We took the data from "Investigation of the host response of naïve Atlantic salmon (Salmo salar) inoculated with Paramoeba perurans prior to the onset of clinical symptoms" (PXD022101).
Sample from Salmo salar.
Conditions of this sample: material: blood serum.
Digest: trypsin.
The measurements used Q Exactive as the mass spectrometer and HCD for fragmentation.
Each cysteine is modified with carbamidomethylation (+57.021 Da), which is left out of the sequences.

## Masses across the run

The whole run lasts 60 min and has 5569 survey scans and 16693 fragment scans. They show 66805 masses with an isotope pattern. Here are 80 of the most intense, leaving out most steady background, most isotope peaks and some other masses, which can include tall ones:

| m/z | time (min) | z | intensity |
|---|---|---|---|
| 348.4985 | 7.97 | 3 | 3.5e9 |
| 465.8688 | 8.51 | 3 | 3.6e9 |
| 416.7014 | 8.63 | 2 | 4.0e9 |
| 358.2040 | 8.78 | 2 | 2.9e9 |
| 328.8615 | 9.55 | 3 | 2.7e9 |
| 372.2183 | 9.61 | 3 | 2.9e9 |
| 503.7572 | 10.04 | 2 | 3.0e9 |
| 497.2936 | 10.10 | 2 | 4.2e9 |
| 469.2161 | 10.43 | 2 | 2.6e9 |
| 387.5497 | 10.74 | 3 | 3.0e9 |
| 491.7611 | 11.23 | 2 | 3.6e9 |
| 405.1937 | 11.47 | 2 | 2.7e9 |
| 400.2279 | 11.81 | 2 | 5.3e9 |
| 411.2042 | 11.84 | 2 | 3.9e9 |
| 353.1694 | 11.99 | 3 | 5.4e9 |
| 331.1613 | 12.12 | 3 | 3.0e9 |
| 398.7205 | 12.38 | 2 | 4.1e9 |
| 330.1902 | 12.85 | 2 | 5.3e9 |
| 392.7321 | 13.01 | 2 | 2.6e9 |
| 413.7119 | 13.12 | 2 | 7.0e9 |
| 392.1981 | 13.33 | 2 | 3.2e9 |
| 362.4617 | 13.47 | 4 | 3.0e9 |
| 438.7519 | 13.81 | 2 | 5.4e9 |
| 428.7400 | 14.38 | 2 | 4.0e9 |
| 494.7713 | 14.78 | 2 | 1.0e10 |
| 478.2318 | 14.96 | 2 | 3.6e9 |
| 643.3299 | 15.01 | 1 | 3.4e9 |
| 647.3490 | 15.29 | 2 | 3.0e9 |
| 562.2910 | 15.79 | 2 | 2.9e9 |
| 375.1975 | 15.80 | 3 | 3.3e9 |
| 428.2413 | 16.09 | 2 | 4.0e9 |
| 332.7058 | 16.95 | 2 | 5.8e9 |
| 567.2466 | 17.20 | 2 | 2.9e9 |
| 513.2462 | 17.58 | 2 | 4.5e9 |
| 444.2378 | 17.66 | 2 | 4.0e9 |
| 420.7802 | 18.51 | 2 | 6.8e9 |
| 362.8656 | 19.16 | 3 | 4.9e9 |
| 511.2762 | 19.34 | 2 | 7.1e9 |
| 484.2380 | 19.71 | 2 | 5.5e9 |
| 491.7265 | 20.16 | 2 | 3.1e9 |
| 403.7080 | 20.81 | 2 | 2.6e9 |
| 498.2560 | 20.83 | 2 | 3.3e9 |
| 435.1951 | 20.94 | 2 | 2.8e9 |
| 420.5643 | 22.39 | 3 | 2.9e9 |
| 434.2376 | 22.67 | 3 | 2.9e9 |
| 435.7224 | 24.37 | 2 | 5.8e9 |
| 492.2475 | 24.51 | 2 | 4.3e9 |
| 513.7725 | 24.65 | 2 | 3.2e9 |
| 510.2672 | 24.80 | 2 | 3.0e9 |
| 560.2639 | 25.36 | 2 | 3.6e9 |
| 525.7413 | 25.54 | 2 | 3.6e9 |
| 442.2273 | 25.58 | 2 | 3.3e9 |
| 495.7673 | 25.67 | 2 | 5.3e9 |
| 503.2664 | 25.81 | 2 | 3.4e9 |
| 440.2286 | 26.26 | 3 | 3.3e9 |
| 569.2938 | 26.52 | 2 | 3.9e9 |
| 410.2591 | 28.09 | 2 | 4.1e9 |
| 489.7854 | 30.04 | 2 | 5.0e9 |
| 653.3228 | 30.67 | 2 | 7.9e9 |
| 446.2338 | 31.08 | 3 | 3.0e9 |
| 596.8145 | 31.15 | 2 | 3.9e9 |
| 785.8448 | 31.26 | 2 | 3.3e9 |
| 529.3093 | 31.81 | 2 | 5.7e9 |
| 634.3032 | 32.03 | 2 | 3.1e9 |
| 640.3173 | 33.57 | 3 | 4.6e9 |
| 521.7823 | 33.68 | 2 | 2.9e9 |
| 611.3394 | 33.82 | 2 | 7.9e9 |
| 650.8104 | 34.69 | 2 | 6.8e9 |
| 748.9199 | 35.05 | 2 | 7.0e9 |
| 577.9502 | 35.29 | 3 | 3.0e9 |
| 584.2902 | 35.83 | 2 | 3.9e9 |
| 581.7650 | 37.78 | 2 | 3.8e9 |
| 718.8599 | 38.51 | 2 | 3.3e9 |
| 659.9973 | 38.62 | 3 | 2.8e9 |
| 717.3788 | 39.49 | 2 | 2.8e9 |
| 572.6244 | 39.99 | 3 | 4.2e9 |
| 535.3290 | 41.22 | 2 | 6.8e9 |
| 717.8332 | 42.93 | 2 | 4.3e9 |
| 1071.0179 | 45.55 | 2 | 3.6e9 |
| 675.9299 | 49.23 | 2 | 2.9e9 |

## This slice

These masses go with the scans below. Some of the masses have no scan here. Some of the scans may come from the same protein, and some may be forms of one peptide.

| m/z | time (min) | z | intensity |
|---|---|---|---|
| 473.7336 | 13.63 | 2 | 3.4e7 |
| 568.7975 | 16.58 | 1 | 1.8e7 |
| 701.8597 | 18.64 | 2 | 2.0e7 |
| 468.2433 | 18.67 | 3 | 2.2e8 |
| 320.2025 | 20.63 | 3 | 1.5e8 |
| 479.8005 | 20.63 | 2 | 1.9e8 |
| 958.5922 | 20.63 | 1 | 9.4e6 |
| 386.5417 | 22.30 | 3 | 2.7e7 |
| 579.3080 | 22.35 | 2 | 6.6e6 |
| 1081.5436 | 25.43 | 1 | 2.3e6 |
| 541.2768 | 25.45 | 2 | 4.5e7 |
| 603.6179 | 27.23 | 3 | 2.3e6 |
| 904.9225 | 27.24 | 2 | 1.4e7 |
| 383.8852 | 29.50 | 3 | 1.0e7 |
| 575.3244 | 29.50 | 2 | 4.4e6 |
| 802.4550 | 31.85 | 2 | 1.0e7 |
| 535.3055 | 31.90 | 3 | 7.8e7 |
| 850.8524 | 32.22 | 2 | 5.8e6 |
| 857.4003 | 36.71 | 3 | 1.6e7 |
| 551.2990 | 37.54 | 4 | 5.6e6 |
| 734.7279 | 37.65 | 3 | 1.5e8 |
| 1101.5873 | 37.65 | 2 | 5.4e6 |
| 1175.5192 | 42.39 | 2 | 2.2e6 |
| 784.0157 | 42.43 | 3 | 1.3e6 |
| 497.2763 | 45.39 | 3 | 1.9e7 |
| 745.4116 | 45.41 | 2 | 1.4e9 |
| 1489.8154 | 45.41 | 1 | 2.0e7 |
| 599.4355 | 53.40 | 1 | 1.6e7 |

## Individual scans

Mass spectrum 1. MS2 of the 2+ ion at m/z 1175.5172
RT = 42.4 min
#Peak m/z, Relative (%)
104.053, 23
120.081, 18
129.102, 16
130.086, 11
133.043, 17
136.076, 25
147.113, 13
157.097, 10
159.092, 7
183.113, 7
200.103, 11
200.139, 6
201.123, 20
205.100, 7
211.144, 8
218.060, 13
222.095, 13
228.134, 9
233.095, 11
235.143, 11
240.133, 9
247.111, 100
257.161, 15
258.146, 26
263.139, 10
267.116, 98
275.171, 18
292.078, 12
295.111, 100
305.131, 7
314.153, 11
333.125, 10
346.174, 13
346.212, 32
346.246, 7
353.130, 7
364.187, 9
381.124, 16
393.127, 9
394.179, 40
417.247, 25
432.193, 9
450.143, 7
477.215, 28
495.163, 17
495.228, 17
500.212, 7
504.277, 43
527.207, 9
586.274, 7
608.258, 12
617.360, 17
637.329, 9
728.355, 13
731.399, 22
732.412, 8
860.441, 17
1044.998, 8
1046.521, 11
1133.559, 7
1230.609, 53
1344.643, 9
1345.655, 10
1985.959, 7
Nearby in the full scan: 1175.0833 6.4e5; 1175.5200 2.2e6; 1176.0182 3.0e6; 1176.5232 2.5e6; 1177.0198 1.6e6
Peaks accounted for:
mz,ion
147.11,y1 +K
275.17,y2 +Q
346.21,y3 +A
417.25,y4 +A
504.28,y5 +S
617.36,y6 +L
731.40,y7 +N
860.44,y8 +E
1046.52,y9 +W
1133.56,y10 +S
1230.61,y11 +P
1344.64,y12 +N
295.11,b2 +MY
394.18,b3 +V
495.23,b4 +T
129.10,y1-18
130.09,y1-17
257.16,y2-18
258.15,y2-17
477.22,b4-18
608.26,b5-18
267.12,a2
183.11,int(VT-18)
200.10,int(AQ)
200.14,int(NL-28)
201.12,int(VT)
205.10,int(TM-28)
218.06,int(CG)
228.13,int(NL)
233.10,int(TM)
235.14,int(YV-28)
263.14,int(YV)
292.08,int(MC)
346.17,int(YVT-18)
364.19,int(YVT)
381.12,int(CGY)
393.13,int(TMC)
495.16,int(CGYN)
500.21,int(PSWE)
104.05,immonium M
133.04,immonium C(cam)
136.08,immonium Y
159.09,immonium W
1345.66,y12 13C
Possible identities:
1. MYVTMCGYNPSWENLSAAQK, probability 0.99
From: Metalloproteinase inhibitor 2 (LOC106606432, A0A1S3S1P2)

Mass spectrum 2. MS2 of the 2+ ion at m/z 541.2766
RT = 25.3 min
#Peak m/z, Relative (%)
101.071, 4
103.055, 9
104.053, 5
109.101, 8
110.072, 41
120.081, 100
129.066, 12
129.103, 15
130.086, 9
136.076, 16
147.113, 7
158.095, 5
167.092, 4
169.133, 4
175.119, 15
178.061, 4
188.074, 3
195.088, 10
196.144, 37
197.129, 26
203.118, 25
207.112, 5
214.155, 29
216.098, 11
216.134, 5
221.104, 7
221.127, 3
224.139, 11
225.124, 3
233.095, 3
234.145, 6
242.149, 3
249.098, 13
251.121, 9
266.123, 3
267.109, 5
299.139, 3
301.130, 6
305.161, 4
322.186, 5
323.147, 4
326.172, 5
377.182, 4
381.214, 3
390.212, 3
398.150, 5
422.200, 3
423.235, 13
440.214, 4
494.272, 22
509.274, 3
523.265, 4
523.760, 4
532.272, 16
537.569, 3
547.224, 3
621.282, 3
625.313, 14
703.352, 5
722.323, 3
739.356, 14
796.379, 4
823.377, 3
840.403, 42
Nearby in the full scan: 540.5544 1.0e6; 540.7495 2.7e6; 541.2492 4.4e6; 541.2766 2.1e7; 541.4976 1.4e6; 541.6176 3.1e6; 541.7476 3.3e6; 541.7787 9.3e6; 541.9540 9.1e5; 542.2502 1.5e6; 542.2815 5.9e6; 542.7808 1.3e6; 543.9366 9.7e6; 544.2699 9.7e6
Peaks accounted for:
mz,ion
175.12,y1 +R
322.19,y2 +F
423.24,y3 +T
494.27,y4 +A
625.31,y5 +M
739.36,y6 +N
840.40,y7 +T
242.15,b2 +QI
158.10,y1-17
305.16,y2-17
722.32,y6-17
823.38,y7-17
224.14,b2-18
225.12,b2-17
326.17,b3-17
440.21,b4-17
101.07,a1
214.16,a2
532.27,parent-18^2
216.10,int(TN)
104.05,immonium M
120.08,immonium F
Possible identities:
1. QITNMATFR, probability 0.99
From: Alpha-amylase (LOC100136478, A0ABM3EGJ1)

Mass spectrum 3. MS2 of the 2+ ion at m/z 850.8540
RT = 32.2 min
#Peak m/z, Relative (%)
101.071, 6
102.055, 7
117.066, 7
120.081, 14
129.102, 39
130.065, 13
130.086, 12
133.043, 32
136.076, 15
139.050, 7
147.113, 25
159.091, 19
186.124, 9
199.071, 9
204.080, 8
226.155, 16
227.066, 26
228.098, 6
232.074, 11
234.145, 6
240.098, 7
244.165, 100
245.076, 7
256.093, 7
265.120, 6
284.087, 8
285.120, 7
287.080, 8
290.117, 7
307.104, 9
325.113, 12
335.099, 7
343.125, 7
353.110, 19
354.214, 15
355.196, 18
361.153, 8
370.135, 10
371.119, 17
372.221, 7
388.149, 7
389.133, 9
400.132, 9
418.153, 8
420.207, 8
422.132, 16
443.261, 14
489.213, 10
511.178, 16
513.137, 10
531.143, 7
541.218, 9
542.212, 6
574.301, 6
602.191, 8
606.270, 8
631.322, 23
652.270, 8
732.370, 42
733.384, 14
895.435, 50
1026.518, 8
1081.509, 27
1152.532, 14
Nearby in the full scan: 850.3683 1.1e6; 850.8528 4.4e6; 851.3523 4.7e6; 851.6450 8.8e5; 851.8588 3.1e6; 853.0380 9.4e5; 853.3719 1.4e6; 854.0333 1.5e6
Peaks accounted for:
mz,ion
147.11,y1 +K
244.17,y2 +P
372.22,y3 +Q
443.26,y4 +A
574.30,y5 +M
631.32,y6 +G
732.37,y7 +T
895.44,y8 +Y
1081.51,y9 +W
245.08,b2 +ED
389.13,b4 +GS
129.10,y1-18
130.09,y1-17
226.16,y2-18
354.21,y3-18
355.20,y3-17
227.07,b2-18
284.09,b3-18
371.12,b4-18
531.14,b5-18
602.19,b6-18
102.06,a1
204.08,int(CA-28)
232.07,int(CA)
265.12,int(YT)
290.12,int(TGM)
361.15,int(TGMA)
418.15,int(CAW)
101.07,immonium Q
133.04,immonium C(cam)
136.08,immonium Y
159.09,immonium W
Possible identities:
1. EDGSCAWYTGMAQPK, probability 0.99
From: Metalloproteinase inhibitor 2 (LOC106606432, A0A1S3S1P2)

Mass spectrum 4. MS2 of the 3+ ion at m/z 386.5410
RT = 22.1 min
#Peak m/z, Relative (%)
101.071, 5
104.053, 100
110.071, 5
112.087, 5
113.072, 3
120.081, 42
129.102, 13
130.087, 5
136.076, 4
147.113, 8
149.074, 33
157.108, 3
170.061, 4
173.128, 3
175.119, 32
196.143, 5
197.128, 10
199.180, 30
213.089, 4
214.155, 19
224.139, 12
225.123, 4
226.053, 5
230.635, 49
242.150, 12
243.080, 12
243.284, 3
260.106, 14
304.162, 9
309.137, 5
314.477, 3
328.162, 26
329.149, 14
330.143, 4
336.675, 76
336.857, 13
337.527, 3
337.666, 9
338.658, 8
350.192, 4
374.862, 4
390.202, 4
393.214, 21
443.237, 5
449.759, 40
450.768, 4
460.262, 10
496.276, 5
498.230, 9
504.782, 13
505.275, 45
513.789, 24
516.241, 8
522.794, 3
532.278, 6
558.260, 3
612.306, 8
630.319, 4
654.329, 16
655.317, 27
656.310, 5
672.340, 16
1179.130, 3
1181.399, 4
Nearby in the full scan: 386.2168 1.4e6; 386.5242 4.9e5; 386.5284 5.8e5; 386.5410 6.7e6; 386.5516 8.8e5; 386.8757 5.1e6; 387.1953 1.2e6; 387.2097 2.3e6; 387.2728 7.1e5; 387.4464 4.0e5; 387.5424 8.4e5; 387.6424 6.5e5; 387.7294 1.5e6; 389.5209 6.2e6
Peaks accounted for:
mz,ion
175.12,y1 +R
304.16,y2 +E
460.26,y3 +R
230.64,y3^2
672.34,y5 +PD
336.68,y5^2
393.21,y6^2 +I
449.76,y7^2 +L
513.79,y8^2 +Q
260.11,b2 +MQ
157.11,y1-18
443.24,y3-17
558.26,y4-17
654.33,y5-18
655.32,y5-17
328.16,y5-17^2
504.78,y8-18^2
505.28,y8-17^2
243.08,b2-17
213.09,int(PD)
214.16,int(QL-28)
242.15,int(QL)
498.23,int(PDRE)
101.07,immonium Q
104.05,immonium M
112.09,immonium R-17
Possible identities:
1. MQLIPDRER, probability 0.99
From: Coagulation factor XIII B chain isoform X1 (LOC106560552, A0ABM3CBD8)

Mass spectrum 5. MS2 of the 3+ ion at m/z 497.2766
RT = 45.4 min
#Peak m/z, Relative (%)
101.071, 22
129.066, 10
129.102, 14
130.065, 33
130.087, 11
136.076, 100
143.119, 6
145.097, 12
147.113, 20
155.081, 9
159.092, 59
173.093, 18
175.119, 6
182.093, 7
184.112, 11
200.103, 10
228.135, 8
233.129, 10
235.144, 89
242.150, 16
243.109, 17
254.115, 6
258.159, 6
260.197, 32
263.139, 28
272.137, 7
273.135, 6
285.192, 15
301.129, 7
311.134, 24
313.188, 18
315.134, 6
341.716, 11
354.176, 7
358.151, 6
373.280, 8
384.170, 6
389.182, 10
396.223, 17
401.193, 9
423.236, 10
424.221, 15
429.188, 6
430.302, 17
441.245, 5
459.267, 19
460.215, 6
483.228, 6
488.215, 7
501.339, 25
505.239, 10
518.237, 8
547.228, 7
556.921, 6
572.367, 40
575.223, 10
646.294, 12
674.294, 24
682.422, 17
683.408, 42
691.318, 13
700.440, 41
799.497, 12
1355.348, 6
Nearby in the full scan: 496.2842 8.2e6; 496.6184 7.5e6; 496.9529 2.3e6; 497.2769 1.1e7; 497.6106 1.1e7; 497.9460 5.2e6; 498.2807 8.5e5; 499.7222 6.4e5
Peaks accounted for:
mz,ion
147.11,y1 +K
260.20,y2 +L
373.28,y3 +L
430.30,y4 +G
501.34,y5 +A
700.44,y7 +QA
799.50,y8 +V
263.14,b2 +YV
505.24,b5 +AGN
691.32,b6 +W
129.10,y1-18
130.09,y1-17
683.41,y7-17
488.22,b5-17
674.29,b6-17
235.14,a2
129.07,int(AG)
200.10,int(QA)
228.14,int(VQ)
242.15,int(AGL)
243.11,int(AGN)
273.14,int(NW-28)
301.13,int(NW)
313.19,int(AAGL)
358.15,int(GNW)
429.19,int(AGNW)
101.07,immonium Q
136.08,immonium Y
159.09,immonium W
Possible identities:
1. YVAGNWVQAAGLLK, probability 0.99
From: Fish-egg lectin isoform X1 (fel, A0ABM3F1X3)

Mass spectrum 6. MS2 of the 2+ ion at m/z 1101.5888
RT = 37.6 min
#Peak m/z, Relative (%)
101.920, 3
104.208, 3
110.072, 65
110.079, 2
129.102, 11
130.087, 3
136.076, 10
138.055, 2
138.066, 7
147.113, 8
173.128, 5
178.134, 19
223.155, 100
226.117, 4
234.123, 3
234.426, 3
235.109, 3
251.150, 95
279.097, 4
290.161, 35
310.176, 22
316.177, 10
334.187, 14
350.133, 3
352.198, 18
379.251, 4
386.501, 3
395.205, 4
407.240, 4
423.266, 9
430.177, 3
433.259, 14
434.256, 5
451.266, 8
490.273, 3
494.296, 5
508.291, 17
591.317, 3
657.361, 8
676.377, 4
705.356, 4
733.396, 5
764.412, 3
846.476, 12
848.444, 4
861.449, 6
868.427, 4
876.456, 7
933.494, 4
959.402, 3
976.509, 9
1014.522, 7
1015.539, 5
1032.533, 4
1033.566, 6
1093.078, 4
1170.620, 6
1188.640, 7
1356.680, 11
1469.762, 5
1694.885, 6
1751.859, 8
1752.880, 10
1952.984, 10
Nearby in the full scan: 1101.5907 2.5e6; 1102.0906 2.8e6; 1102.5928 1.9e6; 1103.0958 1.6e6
Peaks accounted for:
mz,ion
147.11,y1 +K
310.18,y2 +Y
423.27,y3 +I
494.30,y4 +A
657.36,y5 +Y
1014.52,y8 +NKD
1170.62,y10 +GV
1356.68,y11 +W
1469.76,y12 +I
1694.89,y15 +PAG
876.46,y16^2 +G
976.51,y18^2 +TV
251.15,b2 +HI
352.20,b3 +T
451.27,b4 +V
508.29,b5 +G
676.38,b7 +PA
733.40,b8 +G
846.48,b9 +I
1188.64,b12 +WGV
129.10,y1-18
130.09,y1-17
334.19,b3-18
433.26,b4-18
490.27,b5-18
764.41,b15-18^2
223.16,a2
1093.08,parent-17^2
226.12,int(GPA)
235.11,int(YA)
279.10,int(DY)
350.13,int(DYA)
110.07,immonium H
136.08,immonium Y
Possible identities:
1. HITVGPAGIWGVNKDYAIYK, probability 0.99
From: Fish-egg lectin isoform X1 (fel, A0ABM3F1X3)

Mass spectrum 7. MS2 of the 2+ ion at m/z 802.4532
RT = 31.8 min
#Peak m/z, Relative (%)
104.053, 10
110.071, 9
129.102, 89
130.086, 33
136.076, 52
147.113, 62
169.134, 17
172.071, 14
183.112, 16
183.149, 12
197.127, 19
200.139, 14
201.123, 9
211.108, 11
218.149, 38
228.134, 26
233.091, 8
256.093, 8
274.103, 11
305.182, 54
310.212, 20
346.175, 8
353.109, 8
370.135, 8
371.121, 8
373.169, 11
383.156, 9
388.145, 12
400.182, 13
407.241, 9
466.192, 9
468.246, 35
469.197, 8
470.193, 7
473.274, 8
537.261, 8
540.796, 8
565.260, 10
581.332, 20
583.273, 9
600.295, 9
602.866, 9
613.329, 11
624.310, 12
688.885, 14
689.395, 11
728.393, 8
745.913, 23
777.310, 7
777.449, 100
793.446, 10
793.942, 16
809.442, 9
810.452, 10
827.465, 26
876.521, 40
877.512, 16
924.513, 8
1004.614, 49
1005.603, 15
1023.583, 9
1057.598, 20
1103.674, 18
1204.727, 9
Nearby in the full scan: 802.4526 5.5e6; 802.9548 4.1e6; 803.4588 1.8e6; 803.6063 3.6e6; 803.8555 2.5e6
Peaks accounted for:
mz,ion
147.11,y1 +K
218.15,y2 +A
305.18,y3 +S
468.25,y4 +Y
581.33,y5 +L
777.45,y7 +PV
876.52,y8 +V
1004.61,y9 +K
1103.67,y10 +V
1204.73,y11 +T
602.87,y11^2
688.89,y13^2 +GD
745.91,y14^2 +N
228.13,b2 +LN
400.18,b4 +GD
600.30,b6 +TV
728.39,b7 +K
827.47,b8 +V
924.51,b9 +P
1023.58,b10 +V
129.10,y1-18
130.09,y1-17
201.12,y2-17
211.11,b2-17
383.16,b4-17
583.27,b6-17
200.14,a2
793.45,parent-18^2
793.94,parent-17^2
169.13,int(VP-28)
172.07,int(NG)
197.13,int(VP)
256.09,int(GDT-18)
274.10,int(GDT)
310.21,int(PVL)
373.17,int(GDTV)
388.15,int(NGDT)
473.27,int(PVLY)
136.08,immonium Y
Possible identities:
1. LNGDTVKVPVLYSAK, probability 0.99
From: Plasma protease C1 inhibitor (LOC106602690, A0A1S3RGH0)

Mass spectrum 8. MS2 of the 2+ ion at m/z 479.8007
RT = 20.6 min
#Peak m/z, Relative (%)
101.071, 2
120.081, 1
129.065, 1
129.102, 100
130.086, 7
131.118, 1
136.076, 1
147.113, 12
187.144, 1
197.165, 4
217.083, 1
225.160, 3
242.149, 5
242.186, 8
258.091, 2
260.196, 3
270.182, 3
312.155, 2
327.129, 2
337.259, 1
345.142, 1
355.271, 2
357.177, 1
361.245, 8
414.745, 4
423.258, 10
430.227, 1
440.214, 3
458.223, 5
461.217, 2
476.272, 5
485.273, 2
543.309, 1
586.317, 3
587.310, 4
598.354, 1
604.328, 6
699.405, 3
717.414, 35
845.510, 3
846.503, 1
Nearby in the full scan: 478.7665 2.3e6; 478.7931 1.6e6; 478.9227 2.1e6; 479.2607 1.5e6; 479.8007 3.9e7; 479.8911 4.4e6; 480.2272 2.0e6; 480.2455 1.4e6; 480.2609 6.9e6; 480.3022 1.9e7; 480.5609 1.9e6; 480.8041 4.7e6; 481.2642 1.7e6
Peaks accounted for:
mz,ion
147.11,y1 +K
260.20,y2 +L
361.25,y3 +T
476.27,y4 +D
604.33,y5 +Q
717.41,y6 +L
845.51,y7 +K
423.26,y7^2
242.19,b2 +LK
355.27,b3 +L
598.35,b5 +QD
699.41,b6 +T
129.10,y1-18
130.09,y1-17
586.32,y5-18
414.75,y7-17^2
225.16,b2-17
337.26,b3-18
217.08,int(DT)
242.15,int(LQ)
327.13,int(QDT-18)
345.14,int(QDT)
357.18,int(LQD)
458.22,int(LQDT)
485.27,int(KLQD)
101.07,immonium Q
Possible identities:
1. LKLQDTLK, probability 0.99
From: Plasma protease C1 inhibitor (LOC106602690, A0A1S3RGH0)

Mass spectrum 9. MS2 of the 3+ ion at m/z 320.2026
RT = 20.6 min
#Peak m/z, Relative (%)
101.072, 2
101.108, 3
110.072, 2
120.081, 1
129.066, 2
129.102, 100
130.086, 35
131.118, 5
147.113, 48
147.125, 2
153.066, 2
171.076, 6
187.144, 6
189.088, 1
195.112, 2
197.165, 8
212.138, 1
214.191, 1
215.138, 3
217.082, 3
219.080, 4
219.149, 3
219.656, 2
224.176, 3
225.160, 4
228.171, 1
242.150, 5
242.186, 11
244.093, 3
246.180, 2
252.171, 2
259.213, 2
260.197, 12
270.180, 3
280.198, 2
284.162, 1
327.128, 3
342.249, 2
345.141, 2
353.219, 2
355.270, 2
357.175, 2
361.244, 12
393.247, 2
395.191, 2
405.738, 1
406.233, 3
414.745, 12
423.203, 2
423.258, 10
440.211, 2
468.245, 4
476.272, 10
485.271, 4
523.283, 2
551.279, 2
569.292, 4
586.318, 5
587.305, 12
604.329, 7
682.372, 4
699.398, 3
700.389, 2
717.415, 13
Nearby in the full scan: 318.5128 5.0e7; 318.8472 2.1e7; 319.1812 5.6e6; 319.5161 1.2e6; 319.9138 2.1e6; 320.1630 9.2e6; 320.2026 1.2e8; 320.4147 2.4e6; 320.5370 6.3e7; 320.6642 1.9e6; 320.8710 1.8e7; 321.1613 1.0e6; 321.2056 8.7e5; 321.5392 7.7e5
Same neutral mass as scan 8, in a different charge state and at about the same time. The peaks in common include scan 8's b6, y1, y2, y3, y4, y5, y6 and y7^2.
Peaks accounted for:
mz,ion
147.11,y1 +K
260.20,y2 +L
361.24,y3 +T
476.27,y4 +D
604.33,y5 +Q
717.42,y6 +L
423.26,y7^2 +K
242.19,b2 +LK
355.27,b3 +L
699.40,b6 +QDT
129.10,y1-18
130.09,y1-17
586.32,y5-18
587.31,y5-17
700.39,y6-17
414.75,y7-17^2
224.18,b2-18
225.16,b2-17
682.37,b6-17
214.19,a2
187.14,int(TL-28)
189.09,int(DT-28)
215.14,int(TL)
217.08,int(DT)
242.15,int(LQ)
244.09,int(QD)
327.13,int(QDT-18)
345.14,int(QDT)
357.18,int(LQD)
485.27,int(KLQD)
101.07,immonium Q
101.11,immonium K
Possible identities:
1. LKLQDTLK, probability 0.99
From: Plasma protease C1 inhibitor (LOC106602690, A0A1S3RGH0)

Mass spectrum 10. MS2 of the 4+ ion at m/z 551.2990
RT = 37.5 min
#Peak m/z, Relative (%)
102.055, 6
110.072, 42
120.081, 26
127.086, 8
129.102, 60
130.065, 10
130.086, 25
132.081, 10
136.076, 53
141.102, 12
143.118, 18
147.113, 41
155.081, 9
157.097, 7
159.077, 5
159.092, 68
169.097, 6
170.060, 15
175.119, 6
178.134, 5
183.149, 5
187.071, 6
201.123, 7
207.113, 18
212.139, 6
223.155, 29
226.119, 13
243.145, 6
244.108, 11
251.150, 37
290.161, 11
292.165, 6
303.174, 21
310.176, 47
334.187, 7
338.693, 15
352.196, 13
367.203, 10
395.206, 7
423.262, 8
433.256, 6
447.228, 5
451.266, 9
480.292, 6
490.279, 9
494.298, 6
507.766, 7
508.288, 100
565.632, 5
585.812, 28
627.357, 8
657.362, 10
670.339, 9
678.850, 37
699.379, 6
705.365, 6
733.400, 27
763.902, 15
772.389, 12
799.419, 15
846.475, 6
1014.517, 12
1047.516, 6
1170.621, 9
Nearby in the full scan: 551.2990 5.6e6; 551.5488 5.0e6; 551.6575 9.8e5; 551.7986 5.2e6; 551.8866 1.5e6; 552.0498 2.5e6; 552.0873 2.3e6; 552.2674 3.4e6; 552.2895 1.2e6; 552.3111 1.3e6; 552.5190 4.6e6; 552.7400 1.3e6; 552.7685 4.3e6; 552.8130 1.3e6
Same neutral mass as scan 6, at another charge and at about the same time. Shared peaks include scan 6's b9, y1, y2, y3, y4, y5, y8 and y10.
Peaks accounted for:
mz,ion
147.11,y1 +K
310.18,y2 +Y
423.26,y3 +I
494.30,y4 +A
657.36,y5 +Y
772.39,y6 +D
1014.52,y8 +NK
507.77,y8^2
1170.62,y10 +GV
585.81,y10^2
678.85,y11^2 +W
763.90,y13^2 +GI
799.42,y14^2 +A
565.63,y15^3 +P
251.15,b2 +HI
352.20,b3 +T
451.27,b4 +V
508.29,b5 +G
303.17,b6^2 +P
338.69,b7^2 +A
733.40,b8 +G
367.20,b8^2
846.48,b9 +I
129.10,y1-18
130.09,y1-17
292.17,y2-18
670.34,y11-17^2
334.19,b3-18
433.26,b4-18
490.28,b5-18
223.16,a2
480.29,a5
127.09,int(GP-28)
141.10,int(PA-28)
155.08,int(GP)
157.10,int(VG)
169.10,int(PA)
201.12,int(TV)
226.12,int(GPA)
243.15,int(NK)
244.11,int(WG)
110.07,immonium H
136.08,immonium Y
159.09,immonium W
Possible identities:
1. HITVGPAGIWGVNKDYAIYK, probability 0.99
From: Fish-egg lectin isoform X1 (fel, A0ABM3F1X3)

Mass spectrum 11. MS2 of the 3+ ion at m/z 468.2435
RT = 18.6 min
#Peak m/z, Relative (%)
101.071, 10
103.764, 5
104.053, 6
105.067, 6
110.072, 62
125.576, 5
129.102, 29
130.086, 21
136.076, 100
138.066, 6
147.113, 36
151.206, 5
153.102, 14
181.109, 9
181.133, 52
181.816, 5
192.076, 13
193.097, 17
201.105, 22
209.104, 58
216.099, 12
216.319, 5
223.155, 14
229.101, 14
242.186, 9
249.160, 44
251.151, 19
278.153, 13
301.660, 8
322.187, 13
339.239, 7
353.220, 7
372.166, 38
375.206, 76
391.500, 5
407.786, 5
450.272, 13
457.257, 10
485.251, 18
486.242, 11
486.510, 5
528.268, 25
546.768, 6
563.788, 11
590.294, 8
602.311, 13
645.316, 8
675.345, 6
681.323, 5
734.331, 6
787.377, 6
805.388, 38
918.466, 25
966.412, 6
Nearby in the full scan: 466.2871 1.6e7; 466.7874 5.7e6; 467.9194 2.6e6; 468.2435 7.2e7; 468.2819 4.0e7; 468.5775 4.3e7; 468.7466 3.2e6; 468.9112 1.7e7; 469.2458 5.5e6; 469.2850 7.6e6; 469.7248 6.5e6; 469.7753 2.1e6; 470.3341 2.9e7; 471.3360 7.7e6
Peaks accounted for:
mz,ion
147.11,y1 +K
278.15,y2 +M
375.21,y3 +P
590.29,y5 +SQ
805.39,y7 +SQ
918.47,y8 +L
528.27,y9^2 +H
563.79,y10^2 +A
645.32,y11^2 +Y
485.25,b4
129.10,y1-18
130.09,y1-17
486.24,y4-17
787.38,y7-18
249.16,a2
457.26,a4
181.11,int(AH-28)
201.11,int(PM-28)
209.10,int(AH)
216.10,int(SQ)
223.16,int(HL-28)
229.10,int(PM)
251.15,int(HL)
322.19,int(AHL)
372.17,int(YAH)
101.07,immonium Q
104.05,immonium M
110.07,immonium H
136.08,immonium Y
Possible identities:
1. LYAHLSQSQPMK, probability 0.99
From: Plasma protease C1 inhibitor (LOC106602690, A0A1S3RGH0)

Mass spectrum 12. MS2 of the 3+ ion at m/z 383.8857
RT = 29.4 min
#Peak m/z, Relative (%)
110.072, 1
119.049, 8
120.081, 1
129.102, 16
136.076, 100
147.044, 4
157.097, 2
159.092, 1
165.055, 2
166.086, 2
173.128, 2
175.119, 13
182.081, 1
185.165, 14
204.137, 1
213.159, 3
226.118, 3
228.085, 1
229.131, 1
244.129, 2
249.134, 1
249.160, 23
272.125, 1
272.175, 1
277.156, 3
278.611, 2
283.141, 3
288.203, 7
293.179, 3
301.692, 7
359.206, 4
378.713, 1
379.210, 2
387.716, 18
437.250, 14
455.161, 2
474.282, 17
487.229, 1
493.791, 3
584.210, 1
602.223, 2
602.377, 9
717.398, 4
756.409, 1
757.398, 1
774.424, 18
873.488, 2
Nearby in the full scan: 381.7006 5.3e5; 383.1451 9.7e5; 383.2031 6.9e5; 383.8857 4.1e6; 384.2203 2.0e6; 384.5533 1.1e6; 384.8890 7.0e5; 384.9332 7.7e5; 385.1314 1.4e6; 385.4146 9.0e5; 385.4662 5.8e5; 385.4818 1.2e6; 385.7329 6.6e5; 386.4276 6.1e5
Peaks accounted for:
mz,ion
175.12,y1 +R
288.20,y2 +I
474.28,y3 +W
602.38,y4 +K
301.69,y4^2
717.40,y5 +D
359.21,y5^2
774.42,y6 +G
387.72,y6^2
873.49,y7 +V
437.25,y7^2
493.79,y8^2 +L
277.16,b2 +YL
229.13,y3-17^2
293.18,y4-17^2
756.41,y6-18
757.40,y6-17
378.71,y6-18^2
249.16,a2
129.10,int(VG-28)
157.10,int(VG)
185.17,int(LV-28)
213.16,int(LV)
244.13,int(DK)
272.13,int(VGD)
487.23,int(GDKW)
136.08,immonium Y
159.09,immonium W
Possible identities:
1. YLVGDKWIR, probability 0.99
From: Fish-egg lectin isoform X1 (fel, A0ABM3F1X3)

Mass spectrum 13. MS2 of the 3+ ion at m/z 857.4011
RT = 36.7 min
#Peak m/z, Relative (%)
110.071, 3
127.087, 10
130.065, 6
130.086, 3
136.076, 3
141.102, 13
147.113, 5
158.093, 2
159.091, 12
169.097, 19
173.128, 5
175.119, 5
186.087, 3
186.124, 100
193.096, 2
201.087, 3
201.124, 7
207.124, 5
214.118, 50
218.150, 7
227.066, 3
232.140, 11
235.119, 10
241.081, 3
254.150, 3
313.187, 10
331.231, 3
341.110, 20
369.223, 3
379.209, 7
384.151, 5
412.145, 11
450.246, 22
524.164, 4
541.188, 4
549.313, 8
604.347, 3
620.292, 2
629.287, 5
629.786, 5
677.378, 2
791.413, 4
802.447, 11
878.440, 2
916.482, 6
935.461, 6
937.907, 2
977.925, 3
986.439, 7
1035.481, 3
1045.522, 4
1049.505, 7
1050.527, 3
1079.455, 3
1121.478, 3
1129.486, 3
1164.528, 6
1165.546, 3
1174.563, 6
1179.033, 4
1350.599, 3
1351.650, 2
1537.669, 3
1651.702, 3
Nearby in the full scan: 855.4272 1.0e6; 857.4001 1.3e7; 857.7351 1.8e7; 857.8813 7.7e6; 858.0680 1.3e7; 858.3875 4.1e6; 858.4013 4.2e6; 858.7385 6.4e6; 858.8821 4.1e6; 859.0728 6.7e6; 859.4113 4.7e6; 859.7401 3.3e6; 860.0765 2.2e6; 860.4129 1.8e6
Peaks accounted for:
mz,ion
175.12,y1 +R
232.14,y2 +G
379.21,y3 +F
450.25,y4 +A
549.31,y5 +V
677.38,y6 +Q
791.41,y7 +N
878.44,y8 +S
935.46,y9 +G
1049.51,y10 +N
1164.53,y11 +D
1350.60,y12 +W
937.91,y16^2
986.44,y17^2 +P
1179.03,y21^2
214.12,b2 +NV
313.19,b3 +V
158.09,y1-17
977.93,y17-17^2
186.12,a2
173.13,int(VT-28)
186.09,int(GQ)
201.12,int(VT)
207.12,int(PH-28)
235.12,int(PH)
110.07,immonium H
159.09,immonium W
Possible identities:
1. NVVTGQPHSNWWDNGSNQVAFGR, probability 0.99
From: Alpha-amylase (LOC100136478, A0ABM3EGJ1)

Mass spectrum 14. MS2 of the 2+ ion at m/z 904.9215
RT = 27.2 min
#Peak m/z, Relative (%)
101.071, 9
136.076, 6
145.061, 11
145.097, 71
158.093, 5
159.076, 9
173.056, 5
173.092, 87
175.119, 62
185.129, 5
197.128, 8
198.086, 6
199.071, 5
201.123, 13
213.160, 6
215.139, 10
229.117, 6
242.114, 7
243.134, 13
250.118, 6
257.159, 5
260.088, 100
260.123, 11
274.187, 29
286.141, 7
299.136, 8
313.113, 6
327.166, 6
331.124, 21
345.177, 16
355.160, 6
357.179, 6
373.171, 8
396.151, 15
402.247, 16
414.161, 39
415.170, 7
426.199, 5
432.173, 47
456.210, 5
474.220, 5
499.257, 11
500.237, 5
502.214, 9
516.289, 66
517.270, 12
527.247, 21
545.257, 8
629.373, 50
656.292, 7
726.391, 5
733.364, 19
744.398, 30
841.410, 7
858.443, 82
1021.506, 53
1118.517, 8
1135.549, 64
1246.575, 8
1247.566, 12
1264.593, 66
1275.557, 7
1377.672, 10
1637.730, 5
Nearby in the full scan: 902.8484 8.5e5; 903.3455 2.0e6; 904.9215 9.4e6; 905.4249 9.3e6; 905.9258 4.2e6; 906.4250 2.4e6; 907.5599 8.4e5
Peaks accounted for:
mz,ion
175.12,y1 +R
274.19,y2 +V
402.25,y3 +Q
516.29,y4 +N
629.37,y5 +I
744.40,y6 +D
858.44,y7 +N
1021.51,y8 +Y
1135.55,y9 +N
1264.59,y10 +E
1377.67,y11 +I
173.09,b2 +TA
260.12,b3 +S
432.17,b5 +GD
545.26,b6 +I
158.09,y1-17
257.16,y2-17
726.39,y6-18
841.41,y7-17
1118.52,y9-17
1246.58,y10-18
1247.57,y10-17
242.11,b3-18
299.14,b4-18
414.16,b5-18
527.25,b6-18
656.29,b7-18
1275.56,b12-18
145.10,a2
145.06,int(SG)
159.08,int(AS)
173.06,int(GD)
201.12,int(DI-28)
215.14,int(IE-28)
229.12,int(DI)
243.13,int(IE)
260.09,int(SGD)
286.14,int(GDI)
331.12,int(ASGD)
357.18,int(IEN)
373.17,int(SGDI)
101.07,immonium Q
136.08,immonium Y
Possible identities:
1. TASGDIENYNDINQVR, probability 0.99
From: Alpha-amylase (LOC100136478, A0ABM3EGJ1)

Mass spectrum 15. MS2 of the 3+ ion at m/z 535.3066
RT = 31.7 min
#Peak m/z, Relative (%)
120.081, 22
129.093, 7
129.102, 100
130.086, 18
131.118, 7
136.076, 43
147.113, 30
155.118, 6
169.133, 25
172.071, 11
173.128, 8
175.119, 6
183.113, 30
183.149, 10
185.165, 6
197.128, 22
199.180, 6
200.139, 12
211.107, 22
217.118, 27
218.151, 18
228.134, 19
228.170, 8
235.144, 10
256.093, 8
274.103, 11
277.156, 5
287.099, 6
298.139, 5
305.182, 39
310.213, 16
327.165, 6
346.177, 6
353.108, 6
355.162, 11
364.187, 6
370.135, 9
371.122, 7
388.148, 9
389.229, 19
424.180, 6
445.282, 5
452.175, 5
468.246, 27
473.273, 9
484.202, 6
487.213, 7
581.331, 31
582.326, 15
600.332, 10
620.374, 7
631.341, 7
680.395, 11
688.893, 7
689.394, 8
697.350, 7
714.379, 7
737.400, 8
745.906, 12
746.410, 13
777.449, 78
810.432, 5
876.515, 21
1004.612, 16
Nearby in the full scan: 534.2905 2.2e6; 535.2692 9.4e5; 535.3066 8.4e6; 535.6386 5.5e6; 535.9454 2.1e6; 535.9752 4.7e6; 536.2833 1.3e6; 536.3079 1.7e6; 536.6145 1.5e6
Same neutral mass as scan 7, in a different charge state and at about the same time. The peaks in common include that scan's y3, y4, y5, y7, y8, y9, y13^2 and y14^2.
Peaks accounted for:
mz,ion
147.11,y1 +K
218.15,y2 +A
305.18,y3 +S
468.25,y4 +Y
581.33,y5 +L
680.40,y6 +V
777.45,y7 +P
389.23,y7^2
876.52,y8 +V
1004.61,y9 +K
688.89,y13^2
745.91,y14^2 +N
228.13,b2 +LN
129.10,y1-18
130.09,y1-17
737.40,y14-17^2
211.11,b2-17
484.20,b5-17
810.43,b8-17
200.14,a2
169.13,int(VP-28)
172.07,int(NG)
197.13,int(VP)
228.17,int(VK)
256.09,int(GDT-18)
274.10,int(GDT)
277.16,int(LY)
287.10,int(NGD)
310.21,int(PVL)
346.18,int(LYS-18)
364.19,int(LYS)
388.15,int(NGDT)
473.27,int(PVLY)
631.34,int(PVLYSA)
136.08,immonium Y
689.39,y13^2 13C
746.41,y14^2 13C
Possible identities:
1. LNGDTVKVPVLYSAK, probability 0.99
From: Plasma protease C1 inhibitor (LOC106602690, A0A1S3RGH0)

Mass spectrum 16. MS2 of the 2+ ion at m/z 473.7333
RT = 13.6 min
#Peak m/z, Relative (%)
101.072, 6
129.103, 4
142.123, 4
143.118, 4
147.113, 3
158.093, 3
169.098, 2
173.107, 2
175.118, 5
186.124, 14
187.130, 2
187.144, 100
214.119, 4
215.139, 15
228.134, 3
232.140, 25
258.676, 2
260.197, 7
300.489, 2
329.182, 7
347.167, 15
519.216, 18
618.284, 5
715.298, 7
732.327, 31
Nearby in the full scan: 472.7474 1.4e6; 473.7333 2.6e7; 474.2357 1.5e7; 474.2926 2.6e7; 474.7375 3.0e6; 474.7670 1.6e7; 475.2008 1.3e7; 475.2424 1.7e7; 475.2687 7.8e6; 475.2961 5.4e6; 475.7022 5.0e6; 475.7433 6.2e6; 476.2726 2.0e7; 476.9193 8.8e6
Peaks accounted for:
mz,ion
175.12,y1 +R
232.14,y2 +G
347.17,y3 +D
519.22,y5 +GD
618.28,y6 +V
732.33,y7 +N
215.14,b2 +TI
329.18,b3 +N
158.09,y1-17
715.30,y7-17
187.14,a2
186.12,int(NV-28)
214.12,int(NV)
228.13,int(IN)
Possible identities:
1. TINVGDDGR, probability 0.99
From: Alpha-amylase (LOC100136478, A0ABM3EGJ1)

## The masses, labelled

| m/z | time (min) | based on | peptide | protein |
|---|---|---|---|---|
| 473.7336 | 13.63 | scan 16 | TINVGDDGR | Alpha-amylase (A0ABM3EGJ1) |
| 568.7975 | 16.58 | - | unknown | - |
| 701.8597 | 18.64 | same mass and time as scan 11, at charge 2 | LYAHLSQSQPMK | Plasma protease C1 inhibitor (A0A1S3RGH0) |
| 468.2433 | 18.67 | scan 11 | LYAHLSQSQPMK | Plasma protease C1 inhibitor (A0A1S3RGH0) |
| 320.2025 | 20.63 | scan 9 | LKLQDTLK | Plasma protease C1 inhibitor (A0A1S3RGH0) |
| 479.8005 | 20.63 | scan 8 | LKLQDTLK | Plasma protease C1 inhibitor (A0A1S3RGH0) |
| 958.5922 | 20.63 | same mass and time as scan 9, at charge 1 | LKLQDTLK | Plasma protease C1 inhibitor (A0A1S3RGH0) |
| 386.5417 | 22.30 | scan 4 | MQLIPDRER | Coagulation factor XIII B chain isoform X1 (A0ABM3CBD8) |
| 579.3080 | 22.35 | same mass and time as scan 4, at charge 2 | MQLIPDRER | Coagulation factor XIII B chain isoform X1 (A0ABM3CBD8) |
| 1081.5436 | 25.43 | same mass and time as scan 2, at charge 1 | QITNMATFR | Alpha-amylase (A0ABM3EGJ1) |
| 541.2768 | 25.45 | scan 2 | QITNMATFR | Alpha-amylase (A0ABM3EGJ1) |
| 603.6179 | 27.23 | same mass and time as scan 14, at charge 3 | TASGDIENYNDINQVR | Alpha-amylase (A0ABM3EGJ1) |
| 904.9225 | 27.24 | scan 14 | TASGDIENYNDINQVR | Alpha-amylase (A0ABM3EGJ1) |
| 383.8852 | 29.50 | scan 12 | YLVGDKWIR | fel |
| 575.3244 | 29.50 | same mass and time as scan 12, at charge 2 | YLVGDKWIR | fel |
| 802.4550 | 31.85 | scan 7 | LNGDTVKVPVLYSAK | Plasma protease C1 inhibitor (A0A1S3RGH0) |
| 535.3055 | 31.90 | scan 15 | LNGDTVKVPVLYSAK | Plasma protease C1 inhibitor (A0A1S3RGH0) |
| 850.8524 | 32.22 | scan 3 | EDGSCAWYTGMAQPK | Metalloproteinase inhibitor 2 (A0A1S3S1P2) |
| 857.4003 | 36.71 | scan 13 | NVVTGQPHSNWWDNGSNQVAFGR | Alpha-amylase (A0ABM3EGJ1) |
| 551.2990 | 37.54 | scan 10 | HITVGPAGIWGVNKDYAIYK | fel |
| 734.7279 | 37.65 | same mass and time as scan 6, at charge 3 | HITVGPAGIWGVNKDYAIYK | fel |
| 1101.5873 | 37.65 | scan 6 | HITVGPAGIWGVNKDYAIYK | fel |
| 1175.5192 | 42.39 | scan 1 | MYVTMCGYNPSWENLSAAQK | Metalloproteinase inhibitor 2 (A0A1S3S1P2) |
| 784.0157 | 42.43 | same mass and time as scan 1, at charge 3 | MYVTMCGYNPSWENLSAAQK | Metalloproteinase inhibitor 2 (A0A1S3S1P2) |
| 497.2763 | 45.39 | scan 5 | YVAGNWVQAAGLLK | fel |
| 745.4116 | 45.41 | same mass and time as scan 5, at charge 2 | YVAGNWVQAAGLLK | fel |
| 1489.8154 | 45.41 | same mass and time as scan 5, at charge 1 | YVAGNWVQAAGLLK | fel |
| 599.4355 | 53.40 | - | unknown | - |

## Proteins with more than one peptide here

- Scans 1 and 3: 2 peptides of Metalloproteinase inhibitor 2 (LOC106606432, A0A1S3S1P2). These scans cover residues 107-126 and 176-190 of its 191 residues.
- Scans 2, 13, 14 and 16: 4 peptides of Alpha-amylase (LOC100136478, A0ABM3EGJ1). These scans cover residues 159-174, 400-431 and 476-484 of its 506 residues.
- Scans 5, 6, 10 and 12: 3 peptides of Fish-egg lectin isoform X1 (fel, A0ABM3F1X3). These scans cover residues 52-60 and 67-100 of its 255 residues.
- Scans 7, 8, 9, 11 and 15: 3 peptides of Plasma protease C1 inhibitor (LOC106602690, A0A1S3RGH0). These scans cover residues 263-274, 324-331 and 427-441 of its 611 residues.